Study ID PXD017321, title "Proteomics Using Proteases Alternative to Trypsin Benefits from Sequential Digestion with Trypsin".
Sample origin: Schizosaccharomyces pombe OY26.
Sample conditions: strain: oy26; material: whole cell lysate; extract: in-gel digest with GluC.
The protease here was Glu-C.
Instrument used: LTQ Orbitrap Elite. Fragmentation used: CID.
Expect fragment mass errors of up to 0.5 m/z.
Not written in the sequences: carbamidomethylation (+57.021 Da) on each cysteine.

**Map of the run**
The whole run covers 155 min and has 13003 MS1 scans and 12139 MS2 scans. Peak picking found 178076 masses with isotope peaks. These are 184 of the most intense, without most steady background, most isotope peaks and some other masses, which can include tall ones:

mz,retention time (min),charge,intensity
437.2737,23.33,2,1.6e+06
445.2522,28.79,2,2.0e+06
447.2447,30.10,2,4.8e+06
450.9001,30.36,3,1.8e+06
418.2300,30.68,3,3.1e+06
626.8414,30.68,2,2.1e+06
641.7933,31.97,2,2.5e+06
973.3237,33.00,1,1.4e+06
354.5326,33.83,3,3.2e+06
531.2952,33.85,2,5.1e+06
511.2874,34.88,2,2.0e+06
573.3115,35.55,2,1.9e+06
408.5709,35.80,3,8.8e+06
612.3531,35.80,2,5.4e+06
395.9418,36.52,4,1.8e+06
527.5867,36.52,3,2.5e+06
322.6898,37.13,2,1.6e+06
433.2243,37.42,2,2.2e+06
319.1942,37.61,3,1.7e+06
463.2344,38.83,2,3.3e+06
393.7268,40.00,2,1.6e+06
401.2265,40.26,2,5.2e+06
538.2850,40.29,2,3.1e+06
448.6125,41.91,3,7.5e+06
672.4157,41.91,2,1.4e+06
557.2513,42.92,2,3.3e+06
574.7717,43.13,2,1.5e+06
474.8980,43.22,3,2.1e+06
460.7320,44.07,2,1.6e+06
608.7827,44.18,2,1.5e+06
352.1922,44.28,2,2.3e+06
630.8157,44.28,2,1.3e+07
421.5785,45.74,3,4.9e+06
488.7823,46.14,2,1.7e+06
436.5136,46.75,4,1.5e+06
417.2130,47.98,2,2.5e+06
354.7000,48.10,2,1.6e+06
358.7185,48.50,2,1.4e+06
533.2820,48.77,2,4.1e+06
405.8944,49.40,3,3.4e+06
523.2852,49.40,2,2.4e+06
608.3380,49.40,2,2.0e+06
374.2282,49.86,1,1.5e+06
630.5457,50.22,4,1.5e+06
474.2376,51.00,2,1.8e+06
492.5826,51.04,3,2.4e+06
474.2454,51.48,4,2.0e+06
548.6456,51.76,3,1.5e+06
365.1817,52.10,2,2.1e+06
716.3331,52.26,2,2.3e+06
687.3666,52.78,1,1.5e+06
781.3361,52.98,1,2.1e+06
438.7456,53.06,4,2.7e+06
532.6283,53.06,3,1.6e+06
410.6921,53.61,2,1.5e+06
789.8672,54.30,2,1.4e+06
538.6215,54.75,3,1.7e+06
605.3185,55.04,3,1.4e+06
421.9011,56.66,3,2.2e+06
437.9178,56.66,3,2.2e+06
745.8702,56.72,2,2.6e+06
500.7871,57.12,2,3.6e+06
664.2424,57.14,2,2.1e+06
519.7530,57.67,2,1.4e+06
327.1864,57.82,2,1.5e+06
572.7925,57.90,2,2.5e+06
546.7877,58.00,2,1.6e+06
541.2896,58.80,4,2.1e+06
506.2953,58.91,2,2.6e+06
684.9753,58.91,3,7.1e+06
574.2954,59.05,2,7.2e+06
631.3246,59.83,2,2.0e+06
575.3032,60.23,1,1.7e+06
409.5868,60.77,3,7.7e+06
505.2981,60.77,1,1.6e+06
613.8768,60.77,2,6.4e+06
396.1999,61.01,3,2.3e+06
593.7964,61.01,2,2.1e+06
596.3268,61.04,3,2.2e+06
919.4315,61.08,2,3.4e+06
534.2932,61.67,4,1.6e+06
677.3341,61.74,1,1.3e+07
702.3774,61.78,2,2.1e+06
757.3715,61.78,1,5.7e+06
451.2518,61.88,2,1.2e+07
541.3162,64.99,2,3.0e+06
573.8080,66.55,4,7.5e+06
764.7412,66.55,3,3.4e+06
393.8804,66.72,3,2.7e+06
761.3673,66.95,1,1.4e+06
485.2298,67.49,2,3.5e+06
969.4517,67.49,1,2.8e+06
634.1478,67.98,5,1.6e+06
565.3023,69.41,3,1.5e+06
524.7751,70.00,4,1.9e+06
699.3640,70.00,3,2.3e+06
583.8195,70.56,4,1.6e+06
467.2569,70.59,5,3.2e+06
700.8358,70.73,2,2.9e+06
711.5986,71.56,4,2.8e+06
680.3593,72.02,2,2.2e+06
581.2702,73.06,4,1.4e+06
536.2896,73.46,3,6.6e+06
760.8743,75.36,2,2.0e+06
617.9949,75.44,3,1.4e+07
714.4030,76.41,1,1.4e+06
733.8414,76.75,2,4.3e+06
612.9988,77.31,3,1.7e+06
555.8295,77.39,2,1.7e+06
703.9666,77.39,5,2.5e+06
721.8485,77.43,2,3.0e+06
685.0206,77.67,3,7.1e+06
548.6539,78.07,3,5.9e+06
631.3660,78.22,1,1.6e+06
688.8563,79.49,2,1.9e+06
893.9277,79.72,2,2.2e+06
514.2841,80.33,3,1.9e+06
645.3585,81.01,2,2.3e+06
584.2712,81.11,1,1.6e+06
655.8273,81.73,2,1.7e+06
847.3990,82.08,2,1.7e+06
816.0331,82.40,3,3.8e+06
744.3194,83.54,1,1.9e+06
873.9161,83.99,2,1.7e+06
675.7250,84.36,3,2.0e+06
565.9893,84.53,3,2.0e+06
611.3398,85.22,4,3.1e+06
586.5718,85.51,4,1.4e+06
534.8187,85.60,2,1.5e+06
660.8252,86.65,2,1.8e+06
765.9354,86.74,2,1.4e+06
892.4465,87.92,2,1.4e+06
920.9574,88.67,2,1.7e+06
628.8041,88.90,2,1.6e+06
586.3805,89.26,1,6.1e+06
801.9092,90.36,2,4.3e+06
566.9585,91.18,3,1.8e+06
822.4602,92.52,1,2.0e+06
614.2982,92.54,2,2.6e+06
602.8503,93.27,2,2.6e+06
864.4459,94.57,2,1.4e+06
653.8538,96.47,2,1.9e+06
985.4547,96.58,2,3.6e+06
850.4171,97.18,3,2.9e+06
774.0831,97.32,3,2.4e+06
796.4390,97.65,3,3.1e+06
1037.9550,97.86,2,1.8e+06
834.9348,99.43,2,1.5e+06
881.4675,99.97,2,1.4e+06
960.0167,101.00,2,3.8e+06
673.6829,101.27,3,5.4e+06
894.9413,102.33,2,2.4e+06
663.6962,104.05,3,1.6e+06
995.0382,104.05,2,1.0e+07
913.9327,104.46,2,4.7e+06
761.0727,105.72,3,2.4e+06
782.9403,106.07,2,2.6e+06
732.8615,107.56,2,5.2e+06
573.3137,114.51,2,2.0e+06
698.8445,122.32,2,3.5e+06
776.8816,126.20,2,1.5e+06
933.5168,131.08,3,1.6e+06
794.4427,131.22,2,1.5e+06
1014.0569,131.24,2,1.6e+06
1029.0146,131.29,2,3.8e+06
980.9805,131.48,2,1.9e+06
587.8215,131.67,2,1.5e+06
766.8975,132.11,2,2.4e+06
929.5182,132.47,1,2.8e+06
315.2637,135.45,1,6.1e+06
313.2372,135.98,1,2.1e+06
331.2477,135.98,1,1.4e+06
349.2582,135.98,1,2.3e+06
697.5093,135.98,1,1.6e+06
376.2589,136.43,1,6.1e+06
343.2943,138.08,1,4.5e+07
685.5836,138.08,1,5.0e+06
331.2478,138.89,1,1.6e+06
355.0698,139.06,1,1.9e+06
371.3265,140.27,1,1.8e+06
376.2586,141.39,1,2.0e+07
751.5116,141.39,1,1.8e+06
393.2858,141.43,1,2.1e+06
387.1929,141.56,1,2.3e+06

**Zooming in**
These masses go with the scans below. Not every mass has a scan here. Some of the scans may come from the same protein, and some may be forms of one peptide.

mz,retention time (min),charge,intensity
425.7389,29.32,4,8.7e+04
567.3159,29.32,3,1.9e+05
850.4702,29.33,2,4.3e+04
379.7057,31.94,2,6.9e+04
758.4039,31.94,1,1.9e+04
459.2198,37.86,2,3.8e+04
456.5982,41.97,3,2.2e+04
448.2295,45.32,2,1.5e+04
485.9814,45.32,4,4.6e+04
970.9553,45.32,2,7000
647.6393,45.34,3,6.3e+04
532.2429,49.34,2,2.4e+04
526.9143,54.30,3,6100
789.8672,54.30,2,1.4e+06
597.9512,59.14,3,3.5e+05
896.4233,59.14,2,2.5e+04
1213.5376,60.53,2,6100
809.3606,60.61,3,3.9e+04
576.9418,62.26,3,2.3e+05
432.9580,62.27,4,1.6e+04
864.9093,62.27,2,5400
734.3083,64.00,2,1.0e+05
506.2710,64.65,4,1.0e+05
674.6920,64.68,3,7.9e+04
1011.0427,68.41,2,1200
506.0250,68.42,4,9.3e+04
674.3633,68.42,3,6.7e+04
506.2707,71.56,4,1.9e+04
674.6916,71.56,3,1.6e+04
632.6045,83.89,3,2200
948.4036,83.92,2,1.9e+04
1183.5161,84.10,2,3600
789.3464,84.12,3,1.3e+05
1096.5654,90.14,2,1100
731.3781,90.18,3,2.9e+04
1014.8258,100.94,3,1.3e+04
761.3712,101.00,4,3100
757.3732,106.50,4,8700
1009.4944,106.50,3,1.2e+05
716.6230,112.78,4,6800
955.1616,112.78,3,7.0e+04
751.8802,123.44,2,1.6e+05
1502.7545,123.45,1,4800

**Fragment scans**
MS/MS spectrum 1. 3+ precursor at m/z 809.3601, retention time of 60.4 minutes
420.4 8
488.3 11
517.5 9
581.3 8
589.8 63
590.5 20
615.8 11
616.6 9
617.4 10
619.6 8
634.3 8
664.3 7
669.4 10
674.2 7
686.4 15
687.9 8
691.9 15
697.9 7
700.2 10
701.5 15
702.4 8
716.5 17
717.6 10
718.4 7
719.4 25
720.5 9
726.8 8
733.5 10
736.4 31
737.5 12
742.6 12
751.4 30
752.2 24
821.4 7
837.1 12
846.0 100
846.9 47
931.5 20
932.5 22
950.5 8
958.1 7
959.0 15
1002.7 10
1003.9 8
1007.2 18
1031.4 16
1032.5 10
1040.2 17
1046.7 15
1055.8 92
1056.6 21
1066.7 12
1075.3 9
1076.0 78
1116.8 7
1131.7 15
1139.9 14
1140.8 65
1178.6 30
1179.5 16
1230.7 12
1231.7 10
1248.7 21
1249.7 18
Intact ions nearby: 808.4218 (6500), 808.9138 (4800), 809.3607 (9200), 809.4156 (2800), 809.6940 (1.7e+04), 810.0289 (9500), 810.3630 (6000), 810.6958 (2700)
Assigned peaks:
589.8: y10++
664.3: b13-H2O++
674.2: y6-H2O
697.9: y12++
719.4: b7-NH3
720.5: b7-NH3 isotope
733.5: y13++
736.4: b7
737.5: b7 isotope
821.4: y7
846.0: y15++
950.5: y8
1007.2: y18++
1040.2: b19++
1055.8: y19++
1066.7: b20-H2O++
1178.6: y10
1179.5: y10 isotope
1248.7: b12
1249.7: b12 isotope
Ranking: {"TTNPPPQPQASEPMEEDKTAEE": "confident, 99%"}

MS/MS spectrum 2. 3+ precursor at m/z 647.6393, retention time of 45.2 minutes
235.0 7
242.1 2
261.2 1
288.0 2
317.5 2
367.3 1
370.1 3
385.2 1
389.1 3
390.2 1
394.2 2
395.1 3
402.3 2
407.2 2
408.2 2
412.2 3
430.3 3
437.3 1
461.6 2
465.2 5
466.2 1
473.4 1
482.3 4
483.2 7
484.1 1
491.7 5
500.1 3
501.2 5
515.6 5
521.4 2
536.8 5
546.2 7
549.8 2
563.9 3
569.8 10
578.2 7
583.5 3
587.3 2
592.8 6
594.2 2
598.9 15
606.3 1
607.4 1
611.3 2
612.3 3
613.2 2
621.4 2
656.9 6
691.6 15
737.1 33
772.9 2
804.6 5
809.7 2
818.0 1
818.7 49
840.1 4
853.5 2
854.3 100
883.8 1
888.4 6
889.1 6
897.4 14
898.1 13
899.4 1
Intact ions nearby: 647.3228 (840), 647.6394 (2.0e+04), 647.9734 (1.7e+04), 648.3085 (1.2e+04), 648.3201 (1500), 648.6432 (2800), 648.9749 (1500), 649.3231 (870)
Assigned peaks:
235.0: y2
521.4: b4
569.8: b14+++
598.9: b15+++
656.9: b11++
737.1: b12++
818.7: b13++
854.3: b14++
897.4: b15++
Ranking: {"RNHILYSNRSACYASE": "confident, 99%"}

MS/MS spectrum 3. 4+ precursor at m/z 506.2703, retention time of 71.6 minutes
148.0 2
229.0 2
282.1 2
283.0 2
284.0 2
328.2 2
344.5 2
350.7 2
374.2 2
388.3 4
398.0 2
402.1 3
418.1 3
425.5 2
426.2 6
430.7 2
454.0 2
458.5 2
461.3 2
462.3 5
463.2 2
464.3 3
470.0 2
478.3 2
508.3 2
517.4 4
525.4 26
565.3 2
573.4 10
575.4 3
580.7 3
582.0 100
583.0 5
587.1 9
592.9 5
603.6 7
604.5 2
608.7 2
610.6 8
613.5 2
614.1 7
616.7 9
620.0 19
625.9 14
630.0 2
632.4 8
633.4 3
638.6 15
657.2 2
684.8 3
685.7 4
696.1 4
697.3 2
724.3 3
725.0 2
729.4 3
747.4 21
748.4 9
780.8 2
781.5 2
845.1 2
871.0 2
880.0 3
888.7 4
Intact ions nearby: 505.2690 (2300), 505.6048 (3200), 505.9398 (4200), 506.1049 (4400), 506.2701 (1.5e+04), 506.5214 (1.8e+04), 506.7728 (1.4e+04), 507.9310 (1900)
Assigned peaks:
461.3: b9++
462.3: y4
525.4: b10++
575.4: y5
582.0: b11++
587.1: y11++
625.9: b18+++
632.4: y6
633.4: y6 isotope
638.6: b12++
696.1: b13++
724.3: b14++
729.4: y7-H2O
747.4: y7
748.4: y7 isotope
888.7: b17++
Ranking: {"GLKHDANNAQLLN(+0.98)GLKSVE": "confident, 98%"}

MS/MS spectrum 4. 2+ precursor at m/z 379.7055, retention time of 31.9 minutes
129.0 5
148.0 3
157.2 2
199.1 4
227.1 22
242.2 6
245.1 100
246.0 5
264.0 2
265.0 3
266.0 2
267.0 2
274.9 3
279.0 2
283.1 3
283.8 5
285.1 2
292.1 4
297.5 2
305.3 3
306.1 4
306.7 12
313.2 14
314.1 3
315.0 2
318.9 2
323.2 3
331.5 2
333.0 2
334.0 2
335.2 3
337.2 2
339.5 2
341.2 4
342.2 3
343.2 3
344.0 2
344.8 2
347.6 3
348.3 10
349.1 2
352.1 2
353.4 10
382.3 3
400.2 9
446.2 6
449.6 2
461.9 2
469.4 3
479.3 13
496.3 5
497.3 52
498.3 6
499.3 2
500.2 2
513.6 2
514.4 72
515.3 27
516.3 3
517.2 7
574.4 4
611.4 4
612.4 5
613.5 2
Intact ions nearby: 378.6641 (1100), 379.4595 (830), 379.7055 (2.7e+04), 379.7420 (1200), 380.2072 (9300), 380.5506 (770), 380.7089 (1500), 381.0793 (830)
Assigned peaks:
148.0: y1
227.1: y2-H2O
242.2: b2
245.1: y2
306.7: b6++ or y6-H2O++
313.2: b3
341.2: y3-H2O
382.3: b4-H2O
400.2: b4
446.2: y4
496.3: b5-H2O
497.3: b5-NH3
498.3: b5-NH3 isotope
514.4: b5
515.3: b5 isotope
517.2: y5
611.4: b6
612.4: y6-H2O
613.5: y6-H2O isotope
Ranking: {"KLASNPE": "confident, 99%"}

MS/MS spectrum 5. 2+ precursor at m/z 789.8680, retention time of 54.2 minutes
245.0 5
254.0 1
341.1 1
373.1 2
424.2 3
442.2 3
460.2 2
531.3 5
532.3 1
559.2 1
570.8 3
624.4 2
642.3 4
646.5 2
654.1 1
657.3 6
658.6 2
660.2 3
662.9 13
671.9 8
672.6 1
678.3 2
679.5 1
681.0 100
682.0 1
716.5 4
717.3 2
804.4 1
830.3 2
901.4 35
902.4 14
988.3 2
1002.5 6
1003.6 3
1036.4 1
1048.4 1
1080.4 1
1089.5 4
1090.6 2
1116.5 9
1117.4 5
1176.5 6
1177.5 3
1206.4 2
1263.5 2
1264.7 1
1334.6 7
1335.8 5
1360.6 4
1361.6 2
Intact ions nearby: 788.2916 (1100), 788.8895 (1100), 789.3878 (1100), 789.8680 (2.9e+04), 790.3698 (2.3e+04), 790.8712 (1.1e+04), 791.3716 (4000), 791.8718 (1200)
Assigned peaks:
245.0: y2
373.1: y3
442.2: y9-H2O++
531.3: y5
532.3: y5 isotope
559.2: b6-H2O
646.5: y6
660.2: b7-H2O
671.9: y14-H2O++
678.3: b7
681.0: y14++
901.4: y9
902.4: y9 isotope
1002.5: y10
1003.6: y10 isotope
1048.4: b11
1089.5: y11
1090.6: y11 isotope
1176.5: y12
1177.5: y12 isotope
1263.5: y13
1264.7: y13 isotope
1334.6: b14
1335.8: b14 isotope
1360.6: y14
1361.6: y14 isotope
Ranking: {"FAPSSSTPSADSAKPE": "confident, 99%"}

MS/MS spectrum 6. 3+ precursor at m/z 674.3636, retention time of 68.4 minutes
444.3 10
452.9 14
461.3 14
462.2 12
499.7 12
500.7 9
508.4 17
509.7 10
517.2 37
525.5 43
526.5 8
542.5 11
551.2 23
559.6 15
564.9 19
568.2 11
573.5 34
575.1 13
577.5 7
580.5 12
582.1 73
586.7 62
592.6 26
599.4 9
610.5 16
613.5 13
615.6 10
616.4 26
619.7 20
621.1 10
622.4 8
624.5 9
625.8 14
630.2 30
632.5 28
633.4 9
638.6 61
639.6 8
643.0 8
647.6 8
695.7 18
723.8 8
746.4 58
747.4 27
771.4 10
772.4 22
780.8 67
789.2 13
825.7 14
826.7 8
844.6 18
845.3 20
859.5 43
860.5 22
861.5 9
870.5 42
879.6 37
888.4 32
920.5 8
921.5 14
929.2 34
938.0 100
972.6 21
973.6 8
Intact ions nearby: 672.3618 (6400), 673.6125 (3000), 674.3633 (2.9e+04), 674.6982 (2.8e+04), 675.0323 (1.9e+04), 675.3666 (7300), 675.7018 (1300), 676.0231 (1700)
Compared with scan 3, this peptide measures about 0.98 Da lighter. Recurring here: that scan's b9++, b10++, b11++, b12++, b17++, y6 and y11++.
Assigned peaks:
444.3: y4-H2O
461.3: b9++
525.5: b10++
577.5: y11-H2O++
582.1: b11++
586.7: y11++
622.4: b6
632.5: y6
633.4: y6 isotope
638.6: b12++
746.4: y7
747.4: y7 isotope
780.8: b15++
844.6: b16++
859.5: y8
860.5: y8 isotope
888.4: b17++
921.5: b9
972.6: y9
973.6: y9 isotope
Ranking: {"GLKHDANNAQLLNGLKSVE": "confident, 99%"}

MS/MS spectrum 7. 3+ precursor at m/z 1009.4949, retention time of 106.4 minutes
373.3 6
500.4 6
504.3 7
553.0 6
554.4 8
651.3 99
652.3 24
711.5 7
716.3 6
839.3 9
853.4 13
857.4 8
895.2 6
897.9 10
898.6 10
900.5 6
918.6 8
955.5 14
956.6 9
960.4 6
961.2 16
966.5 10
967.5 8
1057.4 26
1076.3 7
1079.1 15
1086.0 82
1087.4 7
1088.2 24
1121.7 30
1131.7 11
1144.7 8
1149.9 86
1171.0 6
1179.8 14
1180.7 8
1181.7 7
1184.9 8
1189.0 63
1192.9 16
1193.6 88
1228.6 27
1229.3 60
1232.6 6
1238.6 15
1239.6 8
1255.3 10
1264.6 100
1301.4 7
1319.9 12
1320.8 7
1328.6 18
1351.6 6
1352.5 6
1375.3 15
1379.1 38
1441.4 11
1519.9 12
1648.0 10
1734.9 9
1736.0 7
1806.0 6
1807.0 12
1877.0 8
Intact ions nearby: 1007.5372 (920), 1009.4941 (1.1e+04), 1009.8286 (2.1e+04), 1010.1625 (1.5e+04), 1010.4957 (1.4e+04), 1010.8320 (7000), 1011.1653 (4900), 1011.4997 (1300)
Assigned peaks:
500.4: b5
651.3: y5
652.3: y5 isotope
711.5: b8-H2O
839.3: b10-H2O
853.4: y7
857.4: b10
895.2: b19++
897.9: y16++
966.5: y8
1057.4: y19++
1086.0: y20++
1087.4: b23++
1149.9: y22++
1179.8: b25-H2O++
1189.0: b25++
1192.9: y23++
1232.6: b14
1238.6: y11
1239.6: y11 isotope
1255.3: y25-H2O++
1264.6: y25++
1301.4: b27++
1328.6: y26++
1351.6: y12
1352.5: y12 isotope
1379.1: y27++
Ranking: {"AAQTQAASGAGGFNPFAKLGSQLSDPKFME": "confident, 99%"}

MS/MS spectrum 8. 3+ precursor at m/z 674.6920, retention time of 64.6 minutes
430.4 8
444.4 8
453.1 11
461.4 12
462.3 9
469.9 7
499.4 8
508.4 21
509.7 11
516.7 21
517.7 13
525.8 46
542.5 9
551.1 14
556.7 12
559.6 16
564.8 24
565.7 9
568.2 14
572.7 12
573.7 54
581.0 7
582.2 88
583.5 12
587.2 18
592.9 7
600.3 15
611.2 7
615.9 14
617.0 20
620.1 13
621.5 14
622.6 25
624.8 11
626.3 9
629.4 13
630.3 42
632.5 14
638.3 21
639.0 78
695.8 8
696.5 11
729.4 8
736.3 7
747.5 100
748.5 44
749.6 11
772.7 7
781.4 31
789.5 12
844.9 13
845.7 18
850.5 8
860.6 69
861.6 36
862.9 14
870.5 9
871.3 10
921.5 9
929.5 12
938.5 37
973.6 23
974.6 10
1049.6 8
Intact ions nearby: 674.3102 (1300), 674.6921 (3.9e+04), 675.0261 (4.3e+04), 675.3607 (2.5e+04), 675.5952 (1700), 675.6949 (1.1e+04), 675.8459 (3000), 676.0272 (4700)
Same neutral mass as scan 3, at another charge, but 7 min earlier. The peaks in common include scan 3's b9++, b10++, b11++, y6, y7 and y11++.
Assigned peaks:
444.4: y4-H2O
461.4: b9++
525.8: b10++
582.2: b11++
587.2: y11++
592.9: b17+++
622.6: b6
632.5: y6
729.4: y7-H2O
747.5: y7
748.5: y7 isotope
850.5: b8
860.6: y8
861.6: y8 isotope
862.9: y16++
921.5: b9
973.6: y9
974.6: y9 isotope
1049.6: b10
Ranking: {"GLKHDANNAQLLN(+0.98)GLKSVE": "confident, 99%"}

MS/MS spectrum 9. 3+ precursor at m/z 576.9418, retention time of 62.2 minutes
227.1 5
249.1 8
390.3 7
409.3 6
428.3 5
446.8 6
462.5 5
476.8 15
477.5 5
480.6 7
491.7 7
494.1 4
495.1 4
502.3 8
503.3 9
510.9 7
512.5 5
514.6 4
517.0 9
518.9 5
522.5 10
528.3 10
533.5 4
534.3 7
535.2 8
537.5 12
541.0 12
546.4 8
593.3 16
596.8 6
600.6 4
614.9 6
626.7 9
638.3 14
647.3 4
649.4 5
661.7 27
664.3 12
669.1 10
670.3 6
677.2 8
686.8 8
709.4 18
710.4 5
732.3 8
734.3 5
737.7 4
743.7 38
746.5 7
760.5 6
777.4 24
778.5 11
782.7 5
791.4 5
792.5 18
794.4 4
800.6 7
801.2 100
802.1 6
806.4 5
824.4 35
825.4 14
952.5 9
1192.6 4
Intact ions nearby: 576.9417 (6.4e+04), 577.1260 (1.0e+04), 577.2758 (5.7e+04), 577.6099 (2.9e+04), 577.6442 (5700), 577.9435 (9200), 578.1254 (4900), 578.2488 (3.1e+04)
Assigned peaks:
227.1: b2-NH3
249.1: y2
390.3: b3-NH3
409.3: y3
476.8: y8++
510.9: b9++
528.3: b14+++ or y14-H2O+++
533.5: y9++
537.5: b10-H2O++
546.4: b10++
593.3: b5
596.8: b11++
626.7: y11++
638.3: y5
647.3: b6-NH3
661.7: y12++
664.3: b6
709.4: y6
710.4: y6 isotope
743.7: y13++
760.5: b7-NH3
777.4: b7
778.5: b7 isotope
791.4: b14++
801.2: y14++
806.4: y7-H2O
824.4: y7
825.4: y7 isotope
952.5: y8
1192.6: b11
Ranking: {"KDYADALKDATKCTE": "confident, 99%"}

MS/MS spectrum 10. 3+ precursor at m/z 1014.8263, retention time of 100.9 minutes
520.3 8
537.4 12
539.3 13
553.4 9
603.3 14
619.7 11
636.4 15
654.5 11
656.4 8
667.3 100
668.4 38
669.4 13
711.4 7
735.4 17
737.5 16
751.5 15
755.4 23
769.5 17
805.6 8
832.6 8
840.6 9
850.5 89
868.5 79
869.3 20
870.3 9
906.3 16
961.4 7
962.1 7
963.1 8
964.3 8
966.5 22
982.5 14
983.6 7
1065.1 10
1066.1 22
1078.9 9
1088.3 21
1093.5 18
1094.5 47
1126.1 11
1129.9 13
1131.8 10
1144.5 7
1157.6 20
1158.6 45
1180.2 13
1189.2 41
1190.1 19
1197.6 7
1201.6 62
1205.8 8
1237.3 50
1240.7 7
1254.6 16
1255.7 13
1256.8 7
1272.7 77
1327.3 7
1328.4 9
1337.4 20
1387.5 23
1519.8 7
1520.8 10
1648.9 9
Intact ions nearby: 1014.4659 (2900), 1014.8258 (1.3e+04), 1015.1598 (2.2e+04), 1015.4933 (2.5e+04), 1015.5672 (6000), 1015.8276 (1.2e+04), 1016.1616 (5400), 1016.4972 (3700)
Relative to scan 7, this peptide measures about 15.99 Da heavier. Moved by the same mass, divided by the ion's charge: scan 7's y5 to 667.3, y8 to 982.5, y11 to 1254.6, y16++ to 906.3, y19++ to 1065.1.
Assigned peaks:
656.4: b15-H2O++
667.3: y5
668.4: y5 isotope
711.4: b8-H2O
906.3: y16++
963.1: y17++
982.5: y8
983.6: y8 isotope
1065.1: y19++
1093.5: y20++ or y9-NH3
1157.6: y22++
1197.6: y10
1237.3: b26++
1254.6: y11
1255.7: y11 isotope
1327.3: y26-H2O++
Ranking: {"AAQTQAASGAGGFNPFAKLGSQLSDPKFM(+15.99)E": "probable, 90%"}

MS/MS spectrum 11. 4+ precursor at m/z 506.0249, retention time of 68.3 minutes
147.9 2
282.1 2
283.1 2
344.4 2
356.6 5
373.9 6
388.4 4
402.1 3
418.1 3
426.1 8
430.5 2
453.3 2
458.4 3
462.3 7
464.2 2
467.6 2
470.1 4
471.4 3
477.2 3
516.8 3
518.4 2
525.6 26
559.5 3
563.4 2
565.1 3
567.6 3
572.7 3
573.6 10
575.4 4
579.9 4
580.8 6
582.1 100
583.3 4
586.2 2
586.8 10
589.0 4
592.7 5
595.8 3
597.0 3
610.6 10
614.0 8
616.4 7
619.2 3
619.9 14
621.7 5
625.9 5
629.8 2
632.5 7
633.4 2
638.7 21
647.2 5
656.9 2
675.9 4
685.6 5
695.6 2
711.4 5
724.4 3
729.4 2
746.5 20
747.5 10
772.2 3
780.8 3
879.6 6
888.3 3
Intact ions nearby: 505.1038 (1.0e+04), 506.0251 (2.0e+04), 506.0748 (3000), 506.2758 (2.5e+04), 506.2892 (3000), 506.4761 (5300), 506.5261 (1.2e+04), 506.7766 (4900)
Same neutral mass as scan 6, in a different charge state and at about the same time. The peaks in common include that scan's b10++, b11++, b12++, y6 and y7.
Assigned peaks:
426.1: b12+++ or b8++
462.3: y4
525.6: b10++
575.4: y5
582.1: b11++
632.5: y6
633.4: y6 isotope
638.7: b12++
746.5: y7
747.5: y7 isotope
Ranking: {"GLKHDANNAQLLNGLKSVE": "confident, 99%"}

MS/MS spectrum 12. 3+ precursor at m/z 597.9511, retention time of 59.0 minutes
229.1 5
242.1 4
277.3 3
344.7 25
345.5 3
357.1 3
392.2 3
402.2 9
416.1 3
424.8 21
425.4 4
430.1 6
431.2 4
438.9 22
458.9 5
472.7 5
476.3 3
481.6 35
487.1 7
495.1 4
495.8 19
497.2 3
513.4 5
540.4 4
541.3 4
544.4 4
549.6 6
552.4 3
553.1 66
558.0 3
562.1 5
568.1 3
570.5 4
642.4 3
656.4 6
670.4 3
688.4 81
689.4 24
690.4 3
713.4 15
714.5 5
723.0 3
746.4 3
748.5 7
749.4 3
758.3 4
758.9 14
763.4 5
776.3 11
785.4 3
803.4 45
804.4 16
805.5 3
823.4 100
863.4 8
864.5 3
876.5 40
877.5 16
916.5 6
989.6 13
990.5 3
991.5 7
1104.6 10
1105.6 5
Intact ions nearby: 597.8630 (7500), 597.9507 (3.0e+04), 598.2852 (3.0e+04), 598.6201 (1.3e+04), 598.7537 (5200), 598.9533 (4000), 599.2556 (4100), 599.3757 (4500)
Assigned peaks:
242.1: b2
277.3: y2
344.7: y6++
402.2: y7++
438.9: b7++
458.9: y8++
476.3: y4
513.4: b4
540.4: y9++
553.1: b9++
642.4: b5
670.4: y6-H2O
688.4: y6
689.4: y6 isotope
713.4: b6
714.5: b6 isotope
723.0: b12++
776.3: y13++
785.4: y7-H2O
803.4: y7
804.4: y7 isotope
823.4: b14++
876.5: b7
877.5: b7 isotope
916.5: y8
989.6: b8
990.5: b8 isotope
1104.6: b9
1105.6: b9 isotope
Ranking: {"LQDREAYIDPDKAEE": "confident, 99%"}

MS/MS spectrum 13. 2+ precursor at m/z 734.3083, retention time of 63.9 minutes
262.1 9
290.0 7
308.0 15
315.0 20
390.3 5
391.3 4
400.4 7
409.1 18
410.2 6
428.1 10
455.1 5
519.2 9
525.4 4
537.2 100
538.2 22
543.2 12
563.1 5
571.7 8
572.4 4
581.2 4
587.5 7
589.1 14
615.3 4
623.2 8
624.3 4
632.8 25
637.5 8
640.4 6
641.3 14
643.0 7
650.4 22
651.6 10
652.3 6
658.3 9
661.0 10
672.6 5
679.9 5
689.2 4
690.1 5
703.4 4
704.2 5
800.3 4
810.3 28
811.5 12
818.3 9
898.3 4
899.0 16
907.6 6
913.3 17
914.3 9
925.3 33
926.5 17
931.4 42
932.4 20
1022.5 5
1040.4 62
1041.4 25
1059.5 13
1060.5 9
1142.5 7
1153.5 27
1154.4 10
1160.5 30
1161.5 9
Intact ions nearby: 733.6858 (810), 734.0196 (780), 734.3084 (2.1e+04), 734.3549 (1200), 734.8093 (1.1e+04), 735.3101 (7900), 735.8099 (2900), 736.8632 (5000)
Assigned peaks:
290.0: y2-H2O
308.0: y2
315.0: b3
409.1: y3
428.1: b4
519.2: y4-H2O
537.2: y4
538.2: y4 isotope
543.2: b5
640.4: b6-H2O
650.4: y5
658.3: b6
800.3: b7-H2O
810.3: y6
811.5: y6 isotope
818.3: b7
913.3: b8-H2O
925.3: y7
926.5: y7 isotope
931.4: b8
932.4: b8 isotope
1040.4: y8
1059.5: b9
1060.5: b9 isotope
1142.5: b10-H2O
1153.5: y9
1154.4: y9 isotope
1160.5: b10
1161.5: b10 isotope
Ranking: {"ADQLDDCIKTCE": "confident, 99%"}

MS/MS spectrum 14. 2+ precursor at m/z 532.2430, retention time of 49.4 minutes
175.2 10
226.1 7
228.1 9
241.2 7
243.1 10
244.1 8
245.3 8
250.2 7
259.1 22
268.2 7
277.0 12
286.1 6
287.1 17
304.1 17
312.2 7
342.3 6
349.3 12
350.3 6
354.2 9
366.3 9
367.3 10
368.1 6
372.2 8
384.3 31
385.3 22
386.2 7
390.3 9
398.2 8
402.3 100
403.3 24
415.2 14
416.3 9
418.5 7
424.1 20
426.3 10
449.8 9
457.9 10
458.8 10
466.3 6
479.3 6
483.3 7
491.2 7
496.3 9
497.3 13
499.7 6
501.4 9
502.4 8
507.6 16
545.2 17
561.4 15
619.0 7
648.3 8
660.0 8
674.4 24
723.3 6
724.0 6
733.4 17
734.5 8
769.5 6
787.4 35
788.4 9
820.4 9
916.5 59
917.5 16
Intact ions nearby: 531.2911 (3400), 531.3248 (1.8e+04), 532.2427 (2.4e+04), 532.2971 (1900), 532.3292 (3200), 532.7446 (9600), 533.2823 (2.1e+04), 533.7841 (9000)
Assigned peaks:
226.1: b2-H2O
244.1: b2
277.0: y2
372.2: y3-H2O
390.3: y3
398.2: b4-H2O
545.2: b5
648.3: y5
674.4: b6
769.5: b7-H2O
787.4: b7
788.4: b7 isotope
820.4: y7
916.5: b8
917.5: b8 isotope
Ranking: {"DKTAEELEE": "confident, 99%"}

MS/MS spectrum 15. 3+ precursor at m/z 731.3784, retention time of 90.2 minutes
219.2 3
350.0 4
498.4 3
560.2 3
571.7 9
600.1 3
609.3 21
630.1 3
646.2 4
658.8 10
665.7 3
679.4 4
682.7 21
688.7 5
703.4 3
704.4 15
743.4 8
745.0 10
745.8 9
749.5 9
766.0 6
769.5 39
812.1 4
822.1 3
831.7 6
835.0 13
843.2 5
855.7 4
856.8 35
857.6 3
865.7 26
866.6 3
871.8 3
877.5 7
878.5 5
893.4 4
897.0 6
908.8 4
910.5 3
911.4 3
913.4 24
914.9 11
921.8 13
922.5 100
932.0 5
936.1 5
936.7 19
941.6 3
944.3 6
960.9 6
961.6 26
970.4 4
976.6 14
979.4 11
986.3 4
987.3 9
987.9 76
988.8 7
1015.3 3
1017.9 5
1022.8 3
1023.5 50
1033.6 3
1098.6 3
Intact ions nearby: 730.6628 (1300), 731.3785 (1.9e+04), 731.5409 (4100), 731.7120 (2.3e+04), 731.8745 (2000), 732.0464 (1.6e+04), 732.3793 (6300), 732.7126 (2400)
Assigned peaks:
219.2: y2
350.0: y3
658.8: y12++ or b18+++
682.7: b19+++
704.4: y7
745.0: b13++
749.5: b7
822.1: b15++
843.2: y15++
856.8: b16-H2O++
865.7: b16++
877.5: b8
922.5: b17++
944.3: y17++
987.9: b18++
1017.9: y18++
Ranking: {"SAFMAKLQKIQQNPGSIMAE": "confident, 99%"}

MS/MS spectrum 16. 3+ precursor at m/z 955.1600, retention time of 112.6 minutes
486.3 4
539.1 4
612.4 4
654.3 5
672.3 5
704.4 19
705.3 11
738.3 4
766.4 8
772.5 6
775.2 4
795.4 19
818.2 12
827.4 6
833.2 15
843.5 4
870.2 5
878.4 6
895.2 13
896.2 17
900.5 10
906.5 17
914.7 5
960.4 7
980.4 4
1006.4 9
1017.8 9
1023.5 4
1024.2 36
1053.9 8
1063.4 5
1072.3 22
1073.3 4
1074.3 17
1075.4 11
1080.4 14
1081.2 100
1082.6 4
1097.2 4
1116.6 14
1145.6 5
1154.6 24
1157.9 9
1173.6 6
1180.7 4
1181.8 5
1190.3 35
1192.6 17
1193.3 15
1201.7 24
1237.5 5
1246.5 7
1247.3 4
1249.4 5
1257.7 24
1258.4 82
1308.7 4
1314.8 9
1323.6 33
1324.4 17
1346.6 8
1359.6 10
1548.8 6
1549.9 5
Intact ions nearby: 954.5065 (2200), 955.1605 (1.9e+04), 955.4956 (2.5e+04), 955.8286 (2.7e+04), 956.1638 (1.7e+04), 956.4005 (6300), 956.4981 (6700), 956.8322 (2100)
Compared with scan 15, this peptide measures about 671.34 Da heavier. Recurring here: scan 15's y7 and y18++. Moved by the same mass, divided by the ion's charge: that scan's b8 to 1548.8 (b15 here), b15++ to 1157.9 (b22++ here), b17++ to 1257.7 (b24++ here), b18++ to 1323.6 (b25++ here).
Assigned peaks:
486.3: b5
539.1: b6-H2O
672.3: b7
704.4: y7
705.3: y7 isotope
818.2: y8
878.4: y16++
895.2: b17++
1017.8: y18++
1023.5: b19++
1074.3: y10
1075.4: y10 isotope
1080.4: b20++ or a11
1157.9: b22++
1180.7: y22-H2O++
1192.6: b23-NH3++ or b23-H2O++
1257.7: b24++
1323.6: b25++
1346.6: y25++
1548.8: b15
1549.9: b15 isotope
Ranking: {"TASLLADSAFMAKLQKIQQNPGSIMAE": "confident, 99%"}

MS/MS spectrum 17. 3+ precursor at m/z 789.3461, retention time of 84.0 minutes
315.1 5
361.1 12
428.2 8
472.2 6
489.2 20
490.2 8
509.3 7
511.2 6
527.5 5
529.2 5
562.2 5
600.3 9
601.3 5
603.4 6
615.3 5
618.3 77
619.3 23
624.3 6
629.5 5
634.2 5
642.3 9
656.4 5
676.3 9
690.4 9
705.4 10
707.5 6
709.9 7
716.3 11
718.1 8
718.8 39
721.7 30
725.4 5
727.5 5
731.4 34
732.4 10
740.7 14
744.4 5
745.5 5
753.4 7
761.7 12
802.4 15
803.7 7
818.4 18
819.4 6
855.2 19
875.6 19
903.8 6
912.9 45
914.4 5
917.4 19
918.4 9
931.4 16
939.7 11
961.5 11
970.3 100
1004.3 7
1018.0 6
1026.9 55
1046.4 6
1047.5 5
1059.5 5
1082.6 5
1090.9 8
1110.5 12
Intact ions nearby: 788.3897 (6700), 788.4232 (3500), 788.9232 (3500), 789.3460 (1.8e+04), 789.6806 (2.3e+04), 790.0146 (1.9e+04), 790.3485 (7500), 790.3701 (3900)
Relative to scan 13, this peptide measures about 898.41 Da heavier. The peaks in common include that scan's b3, b4, b8 and b9.
Assigned peaks:
315.1: b3
361.1: y3
428.2: b4
472.2: y4-NH3
489.2: y4
490.2: y4 isotope
600.3: y5-H2O
618.3: y5
619.3: y5 isotope
716.3: b12-H2O++
718.8: y12++
725.4: b12++
731.4: y6
732.4: y6 isotope
740.7: b19+++
802.4: y7
818.4: b14++
855.2: y14++
917.4: y8
918.4: y8 isotope
931.4: b8
939.7: b16++
970.3: y16++
1026.9: y17++
1046.4: y9
1059.5: b9
1090.9: y18++
1110.5: b19++
Ranking: {"ADQLDDCIKTCEDAIEQGRE": "confident, 99%"}

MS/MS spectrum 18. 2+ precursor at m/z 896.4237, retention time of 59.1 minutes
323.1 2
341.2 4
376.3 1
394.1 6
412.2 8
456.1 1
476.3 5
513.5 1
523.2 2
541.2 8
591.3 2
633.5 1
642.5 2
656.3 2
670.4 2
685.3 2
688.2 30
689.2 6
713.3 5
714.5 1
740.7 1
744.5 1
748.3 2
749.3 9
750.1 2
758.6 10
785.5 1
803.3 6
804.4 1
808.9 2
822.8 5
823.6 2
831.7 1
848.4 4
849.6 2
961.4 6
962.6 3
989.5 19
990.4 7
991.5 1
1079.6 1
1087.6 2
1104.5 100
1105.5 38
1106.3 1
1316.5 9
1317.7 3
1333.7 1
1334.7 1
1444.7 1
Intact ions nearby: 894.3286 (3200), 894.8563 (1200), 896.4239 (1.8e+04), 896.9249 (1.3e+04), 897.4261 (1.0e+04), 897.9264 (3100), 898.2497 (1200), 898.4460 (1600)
The same neutral mass as scan 12, in a different charge state and at about the same time. The peaks in common include scan 12's b6, b8, b9, y4, y6 and y7.
Assigned peaks:
476.3: y4
670.4: y6-H2O
685.3: a6
688.2: y6
689.2: y6 isotope
713.3: b6
749.3: b13-H2O++
758.6: b13++
803.3: y7
804.4: y7 isotope
822.8: b14++
848.4: a7
961.4: a8
989.5: b8
990.4: b8 isotope
1087.6: b9-NH3
1104.5: b9
1105.5: b9 isotope
1316.5: b11
1444.7: b12
Ranking: {"LQDREAYIDPDKAEE": "confident, 99%"}

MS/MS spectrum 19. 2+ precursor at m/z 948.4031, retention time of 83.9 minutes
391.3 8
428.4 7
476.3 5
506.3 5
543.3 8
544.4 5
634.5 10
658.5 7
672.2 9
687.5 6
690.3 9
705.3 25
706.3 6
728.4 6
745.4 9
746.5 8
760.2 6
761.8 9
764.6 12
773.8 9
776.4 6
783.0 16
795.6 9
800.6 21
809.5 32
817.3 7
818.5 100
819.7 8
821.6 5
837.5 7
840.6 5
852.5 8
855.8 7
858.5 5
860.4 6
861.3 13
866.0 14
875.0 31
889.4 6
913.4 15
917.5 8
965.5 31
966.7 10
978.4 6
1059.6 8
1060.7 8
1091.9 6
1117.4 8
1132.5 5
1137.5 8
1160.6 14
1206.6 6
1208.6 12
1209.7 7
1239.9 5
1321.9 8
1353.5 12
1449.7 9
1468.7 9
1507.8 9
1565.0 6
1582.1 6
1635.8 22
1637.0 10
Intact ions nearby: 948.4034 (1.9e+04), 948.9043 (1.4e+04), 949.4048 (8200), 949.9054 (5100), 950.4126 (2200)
Against scan 13, this peptide measures about 428.19 Da heavier. Recurring here: scan 13's b4, b5, b6, b9 and b10. Shifted by that mass: that scan's y3 to 837.5 (y7 here), y4 to 965.5 (y8 here), y7 to 1353.5 (y11 here), y8 to 1468.7 (y12 here).
Assigned peaks:
428.4: b4
543.3: b5
658.5: b6
809.5: b14-H2O++
818.5: b7 or b14++
837.5: y7
875.0: b15++
913.4: b8-H2O or y15++
965.5: y8
966.7: y8 isotope
1059.6: b9
1160.6: b10
1353.5: y11
1449.7: b12
1468.7: y12
1635.8: b14
1637.0: b14 isotope
Ranking: {"ADQLDDCIKTCEDAIE": "confident, 99%"}

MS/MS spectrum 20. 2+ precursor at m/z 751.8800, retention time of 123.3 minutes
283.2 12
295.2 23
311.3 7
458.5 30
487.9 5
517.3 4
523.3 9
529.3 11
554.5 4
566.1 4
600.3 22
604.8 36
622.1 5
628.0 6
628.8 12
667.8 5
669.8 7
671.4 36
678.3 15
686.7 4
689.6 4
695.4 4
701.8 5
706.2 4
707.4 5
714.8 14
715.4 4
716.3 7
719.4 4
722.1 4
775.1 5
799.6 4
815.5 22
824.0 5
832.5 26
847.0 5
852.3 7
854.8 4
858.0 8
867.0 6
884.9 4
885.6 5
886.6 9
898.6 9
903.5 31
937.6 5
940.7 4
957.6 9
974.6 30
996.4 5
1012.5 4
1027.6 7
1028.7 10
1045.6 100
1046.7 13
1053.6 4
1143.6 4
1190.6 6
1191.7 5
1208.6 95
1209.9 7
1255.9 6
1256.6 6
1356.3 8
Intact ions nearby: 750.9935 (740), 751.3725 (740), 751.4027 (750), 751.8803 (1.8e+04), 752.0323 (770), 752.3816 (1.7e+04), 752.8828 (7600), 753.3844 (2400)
Assigned peaks:
295.2: y2
529.3: y4
600.3: y5
671.4: y6
719.4: b6
815.5: b7-NH3
832.5: b7
885.6: b8-H2O
886.6: b8-NH3
898.6: y8
903.5: b8
957.6: b9-NH3
974.6: b9
1012.5: y9
1027.6: b10-H2O
1028.7: b10-NH3
1045.6: b10
1046.7: b10 isotope
1190.6: b11-H2O
1208.6: b11
Ranking: {"ITYLNNLAAAYFE": "confident, 99%"}

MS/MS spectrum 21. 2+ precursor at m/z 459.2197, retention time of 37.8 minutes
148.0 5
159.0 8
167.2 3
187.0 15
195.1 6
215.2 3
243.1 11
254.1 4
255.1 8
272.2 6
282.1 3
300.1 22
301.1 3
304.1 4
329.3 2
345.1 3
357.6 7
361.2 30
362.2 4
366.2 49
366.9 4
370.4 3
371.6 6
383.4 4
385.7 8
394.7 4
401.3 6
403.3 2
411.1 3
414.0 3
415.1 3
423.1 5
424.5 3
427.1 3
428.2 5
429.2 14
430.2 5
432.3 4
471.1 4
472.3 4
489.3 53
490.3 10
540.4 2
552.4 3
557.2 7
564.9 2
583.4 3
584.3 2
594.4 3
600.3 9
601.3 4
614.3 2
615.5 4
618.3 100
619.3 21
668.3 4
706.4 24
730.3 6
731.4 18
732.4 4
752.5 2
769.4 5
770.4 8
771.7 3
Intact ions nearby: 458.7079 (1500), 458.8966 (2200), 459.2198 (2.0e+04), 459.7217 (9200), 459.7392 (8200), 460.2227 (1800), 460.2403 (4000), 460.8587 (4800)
Against scan 17, this peptide measures about 1448.59 Da lighter. Recurring here: scan 17's y3, y4, y5 and y6. Moved by the same mass, divided by the ion's charge: scan 17's y18++ to 366.2 (y6++ here).
Assigned peaks:
148.0: y1
159.0: a2
187.0: b2
272.2: a3
282.1: b3-H2O
300.1: b3
304.1: y2
361.2: y3
362.2: y3 isotope
366.2: y6++
385.7: b7++
429.2: b4
430.2: b4 isotope
489.3: y4
490.3: y4 isotope
557.2: b5
600.3: y5-H2O
614.3: b6
618.3: y5
619.3: y5 isotope
731.4: y6
732.4: y6 isotope
752.5: b7-H2O
770.4: b7
Ranking: {"DAIEQGRE": "confident, 99%"}

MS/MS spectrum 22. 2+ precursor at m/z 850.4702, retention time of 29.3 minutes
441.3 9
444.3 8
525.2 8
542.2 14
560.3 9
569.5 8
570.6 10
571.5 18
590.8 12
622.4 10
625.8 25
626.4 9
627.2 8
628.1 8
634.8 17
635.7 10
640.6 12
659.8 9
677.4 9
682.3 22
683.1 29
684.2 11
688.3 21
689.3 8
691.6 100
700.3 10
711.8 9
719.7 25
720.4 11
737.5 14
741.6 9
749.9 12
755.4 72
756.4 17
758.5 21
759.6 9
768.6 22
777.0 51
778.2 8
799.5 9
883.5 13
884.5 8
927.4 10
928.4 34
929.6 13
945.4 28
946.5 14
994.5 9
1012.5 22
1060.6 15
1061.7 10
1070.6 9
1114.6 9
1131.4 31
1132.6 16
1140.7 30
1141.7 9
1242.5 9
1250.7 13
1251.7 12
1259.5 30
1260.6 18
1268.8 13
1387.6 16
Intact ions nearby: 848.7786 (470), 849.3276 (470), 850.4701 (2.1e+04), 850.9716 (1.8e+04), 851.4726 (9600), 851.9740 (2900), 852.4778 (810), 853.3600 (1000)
Assigned peaks:
441.3: b4
560.3: y5
569.5: b5
622.4: b6-H2O
688.3: y6
689.3: y6 isotope
691.6: b12++
737.5: b7-H2O
755.4: b7
756.4: b7 isotope
758.5: y13++
777.0: b14++
883.5: b8
884.5: b8 isotope
927.4: y8-H2O
928.4: y8-NH3
929.6: y8-NH3 isotope
945.4: y8
946.5: y8 isotope
994.5: b9-H2O
1012.5: b9
1131.4: y10
1140.7: b10
1141.7: b10 isotope
1242.5: y11-NH3
1250.7: b11-H2O
1251.7: b11-H2O isotope
1259.5: y11
1260.6: y11 isotope
1268.8: b11
1387.6: y12
Ranking: {"ALKKKADQEKQIGNE": "confident, 99%"}

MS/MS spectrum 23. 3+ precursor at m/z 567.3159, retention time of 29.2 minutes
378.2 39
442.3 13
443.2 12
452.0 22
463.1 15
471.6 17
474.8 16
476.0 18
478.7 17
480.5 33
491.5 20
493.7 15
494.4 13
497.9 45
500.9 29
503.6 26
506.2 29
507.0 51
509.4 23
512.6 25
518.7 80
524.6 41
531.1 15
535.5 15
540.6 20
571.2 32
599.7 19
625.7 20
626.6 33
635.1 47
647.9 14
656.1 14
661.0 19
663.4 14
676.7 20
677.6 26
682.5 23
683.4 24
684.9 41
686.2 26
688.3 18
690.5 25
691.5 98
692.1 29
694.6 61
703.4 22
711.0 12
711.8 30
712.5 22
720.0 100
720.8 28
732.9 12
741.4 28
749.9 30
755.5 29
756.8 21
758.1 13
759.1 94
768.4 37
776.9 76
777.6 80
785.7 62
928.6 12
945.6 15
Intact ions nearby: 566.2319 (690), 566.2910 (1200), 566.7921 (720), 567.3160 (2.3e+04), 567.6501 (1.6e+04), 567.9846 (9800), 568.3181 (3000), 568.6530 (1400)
Same neutral mass as scan 22, in a different charge state and at about the same time. The peaks in common include that scan's b7, b12++, b14++, y6 and y8.
Assigned peaks:
378.2: b7++
442.3: b8++
480.5: b13+++
507.0: b9++
518.7: b14+++
531.1: y9++
571.2: b10++
635.1: b11++
688.3: y6
691.5: b12++
694.6: y12++
720.0: b13++
755.5: b7
776.9: b14++
945.6: y8
Ranking: {"ALKKKADQEKQIGNE": "confident, 99%"}

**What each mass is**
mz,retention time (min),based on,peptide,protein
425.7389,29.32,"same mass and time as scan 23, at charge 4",ALKKKADQEKQIGNE,sti1
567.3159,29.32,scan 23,ALKKKADQEKQIGNE,sti1
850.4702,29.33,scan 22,ALKKKADQEKQIGNE,sti1
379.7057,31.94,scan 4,KLASNPE,sti1
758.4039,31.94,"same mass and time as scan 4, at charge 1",KLASNPE,sti1
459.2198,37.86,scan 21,DAIEQGRE,sti1
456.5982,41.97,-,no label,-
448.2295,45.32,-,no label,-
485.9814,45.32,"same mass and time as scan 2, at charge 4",RNHILYSNRSACYASE,sti1
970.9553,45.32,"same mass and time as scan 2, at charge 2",RNHILYSNRSACYASE,sti1
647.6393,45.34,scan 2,RNHILYSNRSACYASE,sti1
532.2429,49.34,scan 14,DKTAEELEE,sti1
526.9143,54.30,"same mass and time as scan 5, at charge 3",FAPSSSTPSADSAKPE,sti1
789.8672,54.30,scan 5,FAPSSSTPSADSAKPE,sti1
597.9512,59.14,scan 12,LQDREAYIDPDKAEE,sti1
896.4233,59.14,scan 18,LQDREAYIDPDKAEE,sti1
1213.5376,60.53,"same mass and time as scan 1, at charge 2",TTNPPPQPQASEPMEEDKTAEE,sti1
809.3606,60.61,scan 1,TTNPPPQPQASEPMEEDKTAEE,sti1
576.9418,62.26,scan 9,KDYADALKDATKCTE,sti1
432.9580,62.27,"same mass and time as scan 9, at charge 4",KDYADALKDATKCTE,sti1
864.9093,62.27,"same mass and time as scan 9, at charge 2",KDYADALKDATKCTE,sti1
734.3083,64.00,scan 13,ADQLDDCIKTCE,sti1
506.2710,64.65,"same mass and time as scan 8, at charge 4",GLKHDANNAQLLN(+0.98)GLKSVE,sti1
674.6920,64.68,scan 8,GLKHDANNAQLLN(+0.98)GLKSVE,sti1
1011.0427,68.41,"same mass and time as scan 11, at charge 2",GLKHDANNAQLLNGLKSVE,sti1
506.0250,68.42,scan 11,GLKHDANNAQLLNGLKSVE,sti1
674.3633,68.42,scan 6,GLKHDANNAQLLNGLKSVE,sti1
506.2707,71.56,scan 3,GLKHDANNAQLLN(+0.98)GLKSVE,sti1
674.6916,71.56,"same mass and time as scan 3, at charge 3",GLKHDANNAQLLN(+0.98)GLKSVE,sti1
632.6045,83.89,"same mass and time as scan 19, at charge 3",ADQLDDCIKTCEDAIE,sti1
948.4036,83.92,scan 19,ADQLDDCIKTCEDAIE,sti1
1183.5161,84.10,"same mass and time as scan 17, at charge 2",ADQLDDCIKTCEDAIEQGRE,sti1
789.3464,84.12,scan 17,ADQLDDCIKTCEDAIEQGRE,sti1
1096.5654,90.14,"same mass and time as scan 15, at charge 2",SAFMAKLQKIQQNPGSIMAE,sti1
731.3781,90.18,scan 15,SAFMAKLQKIQQNPGSIMAE,sti1
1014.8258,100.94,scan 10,AAQTQAASGAGGFNPFAKLGSQLSDPKFM(+15.99)E,sti1
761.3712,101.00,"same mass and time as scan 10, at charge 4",AAQTQAASGAGGFNPFAKLGSQLSDPKFM(+15.99)E,sti1
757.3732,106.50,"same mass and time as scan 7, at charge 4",AAQTQAASGAGGFNPFAKLGSQLSDPKFME,sti1
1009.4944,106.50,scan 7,AAQTQAASGAGGFNPFAKLGSQLSDPKFME,sti1
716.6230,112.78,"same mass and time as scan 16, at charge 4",TASLLADSAFMAKLQKIQQNPGSIMAE,sti1
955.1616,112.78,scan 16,TASLLADSAFMAKLQKIQQNPGSIMAE,sti1
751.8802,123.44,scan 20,ITYLNNLAAAYFE,sti1
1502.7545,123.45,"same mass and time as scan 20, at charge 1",ITYLNNLAAAYFE,sti1

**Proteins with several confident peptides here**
- Scans 1, 2, 3, 4, 5, 6, 7, 8, 9, 10, 11, 12, 13, 14, 15, 16, 17, 18, 19, 20, 21, 22 and 23: 17 peptides of Heat shock protein sti1 homolog (sti1, Q9USI5). These scans cover residues 34-64, 96-178, 214-254, 260-274, 298-330 and 387-401 of its 591 residues.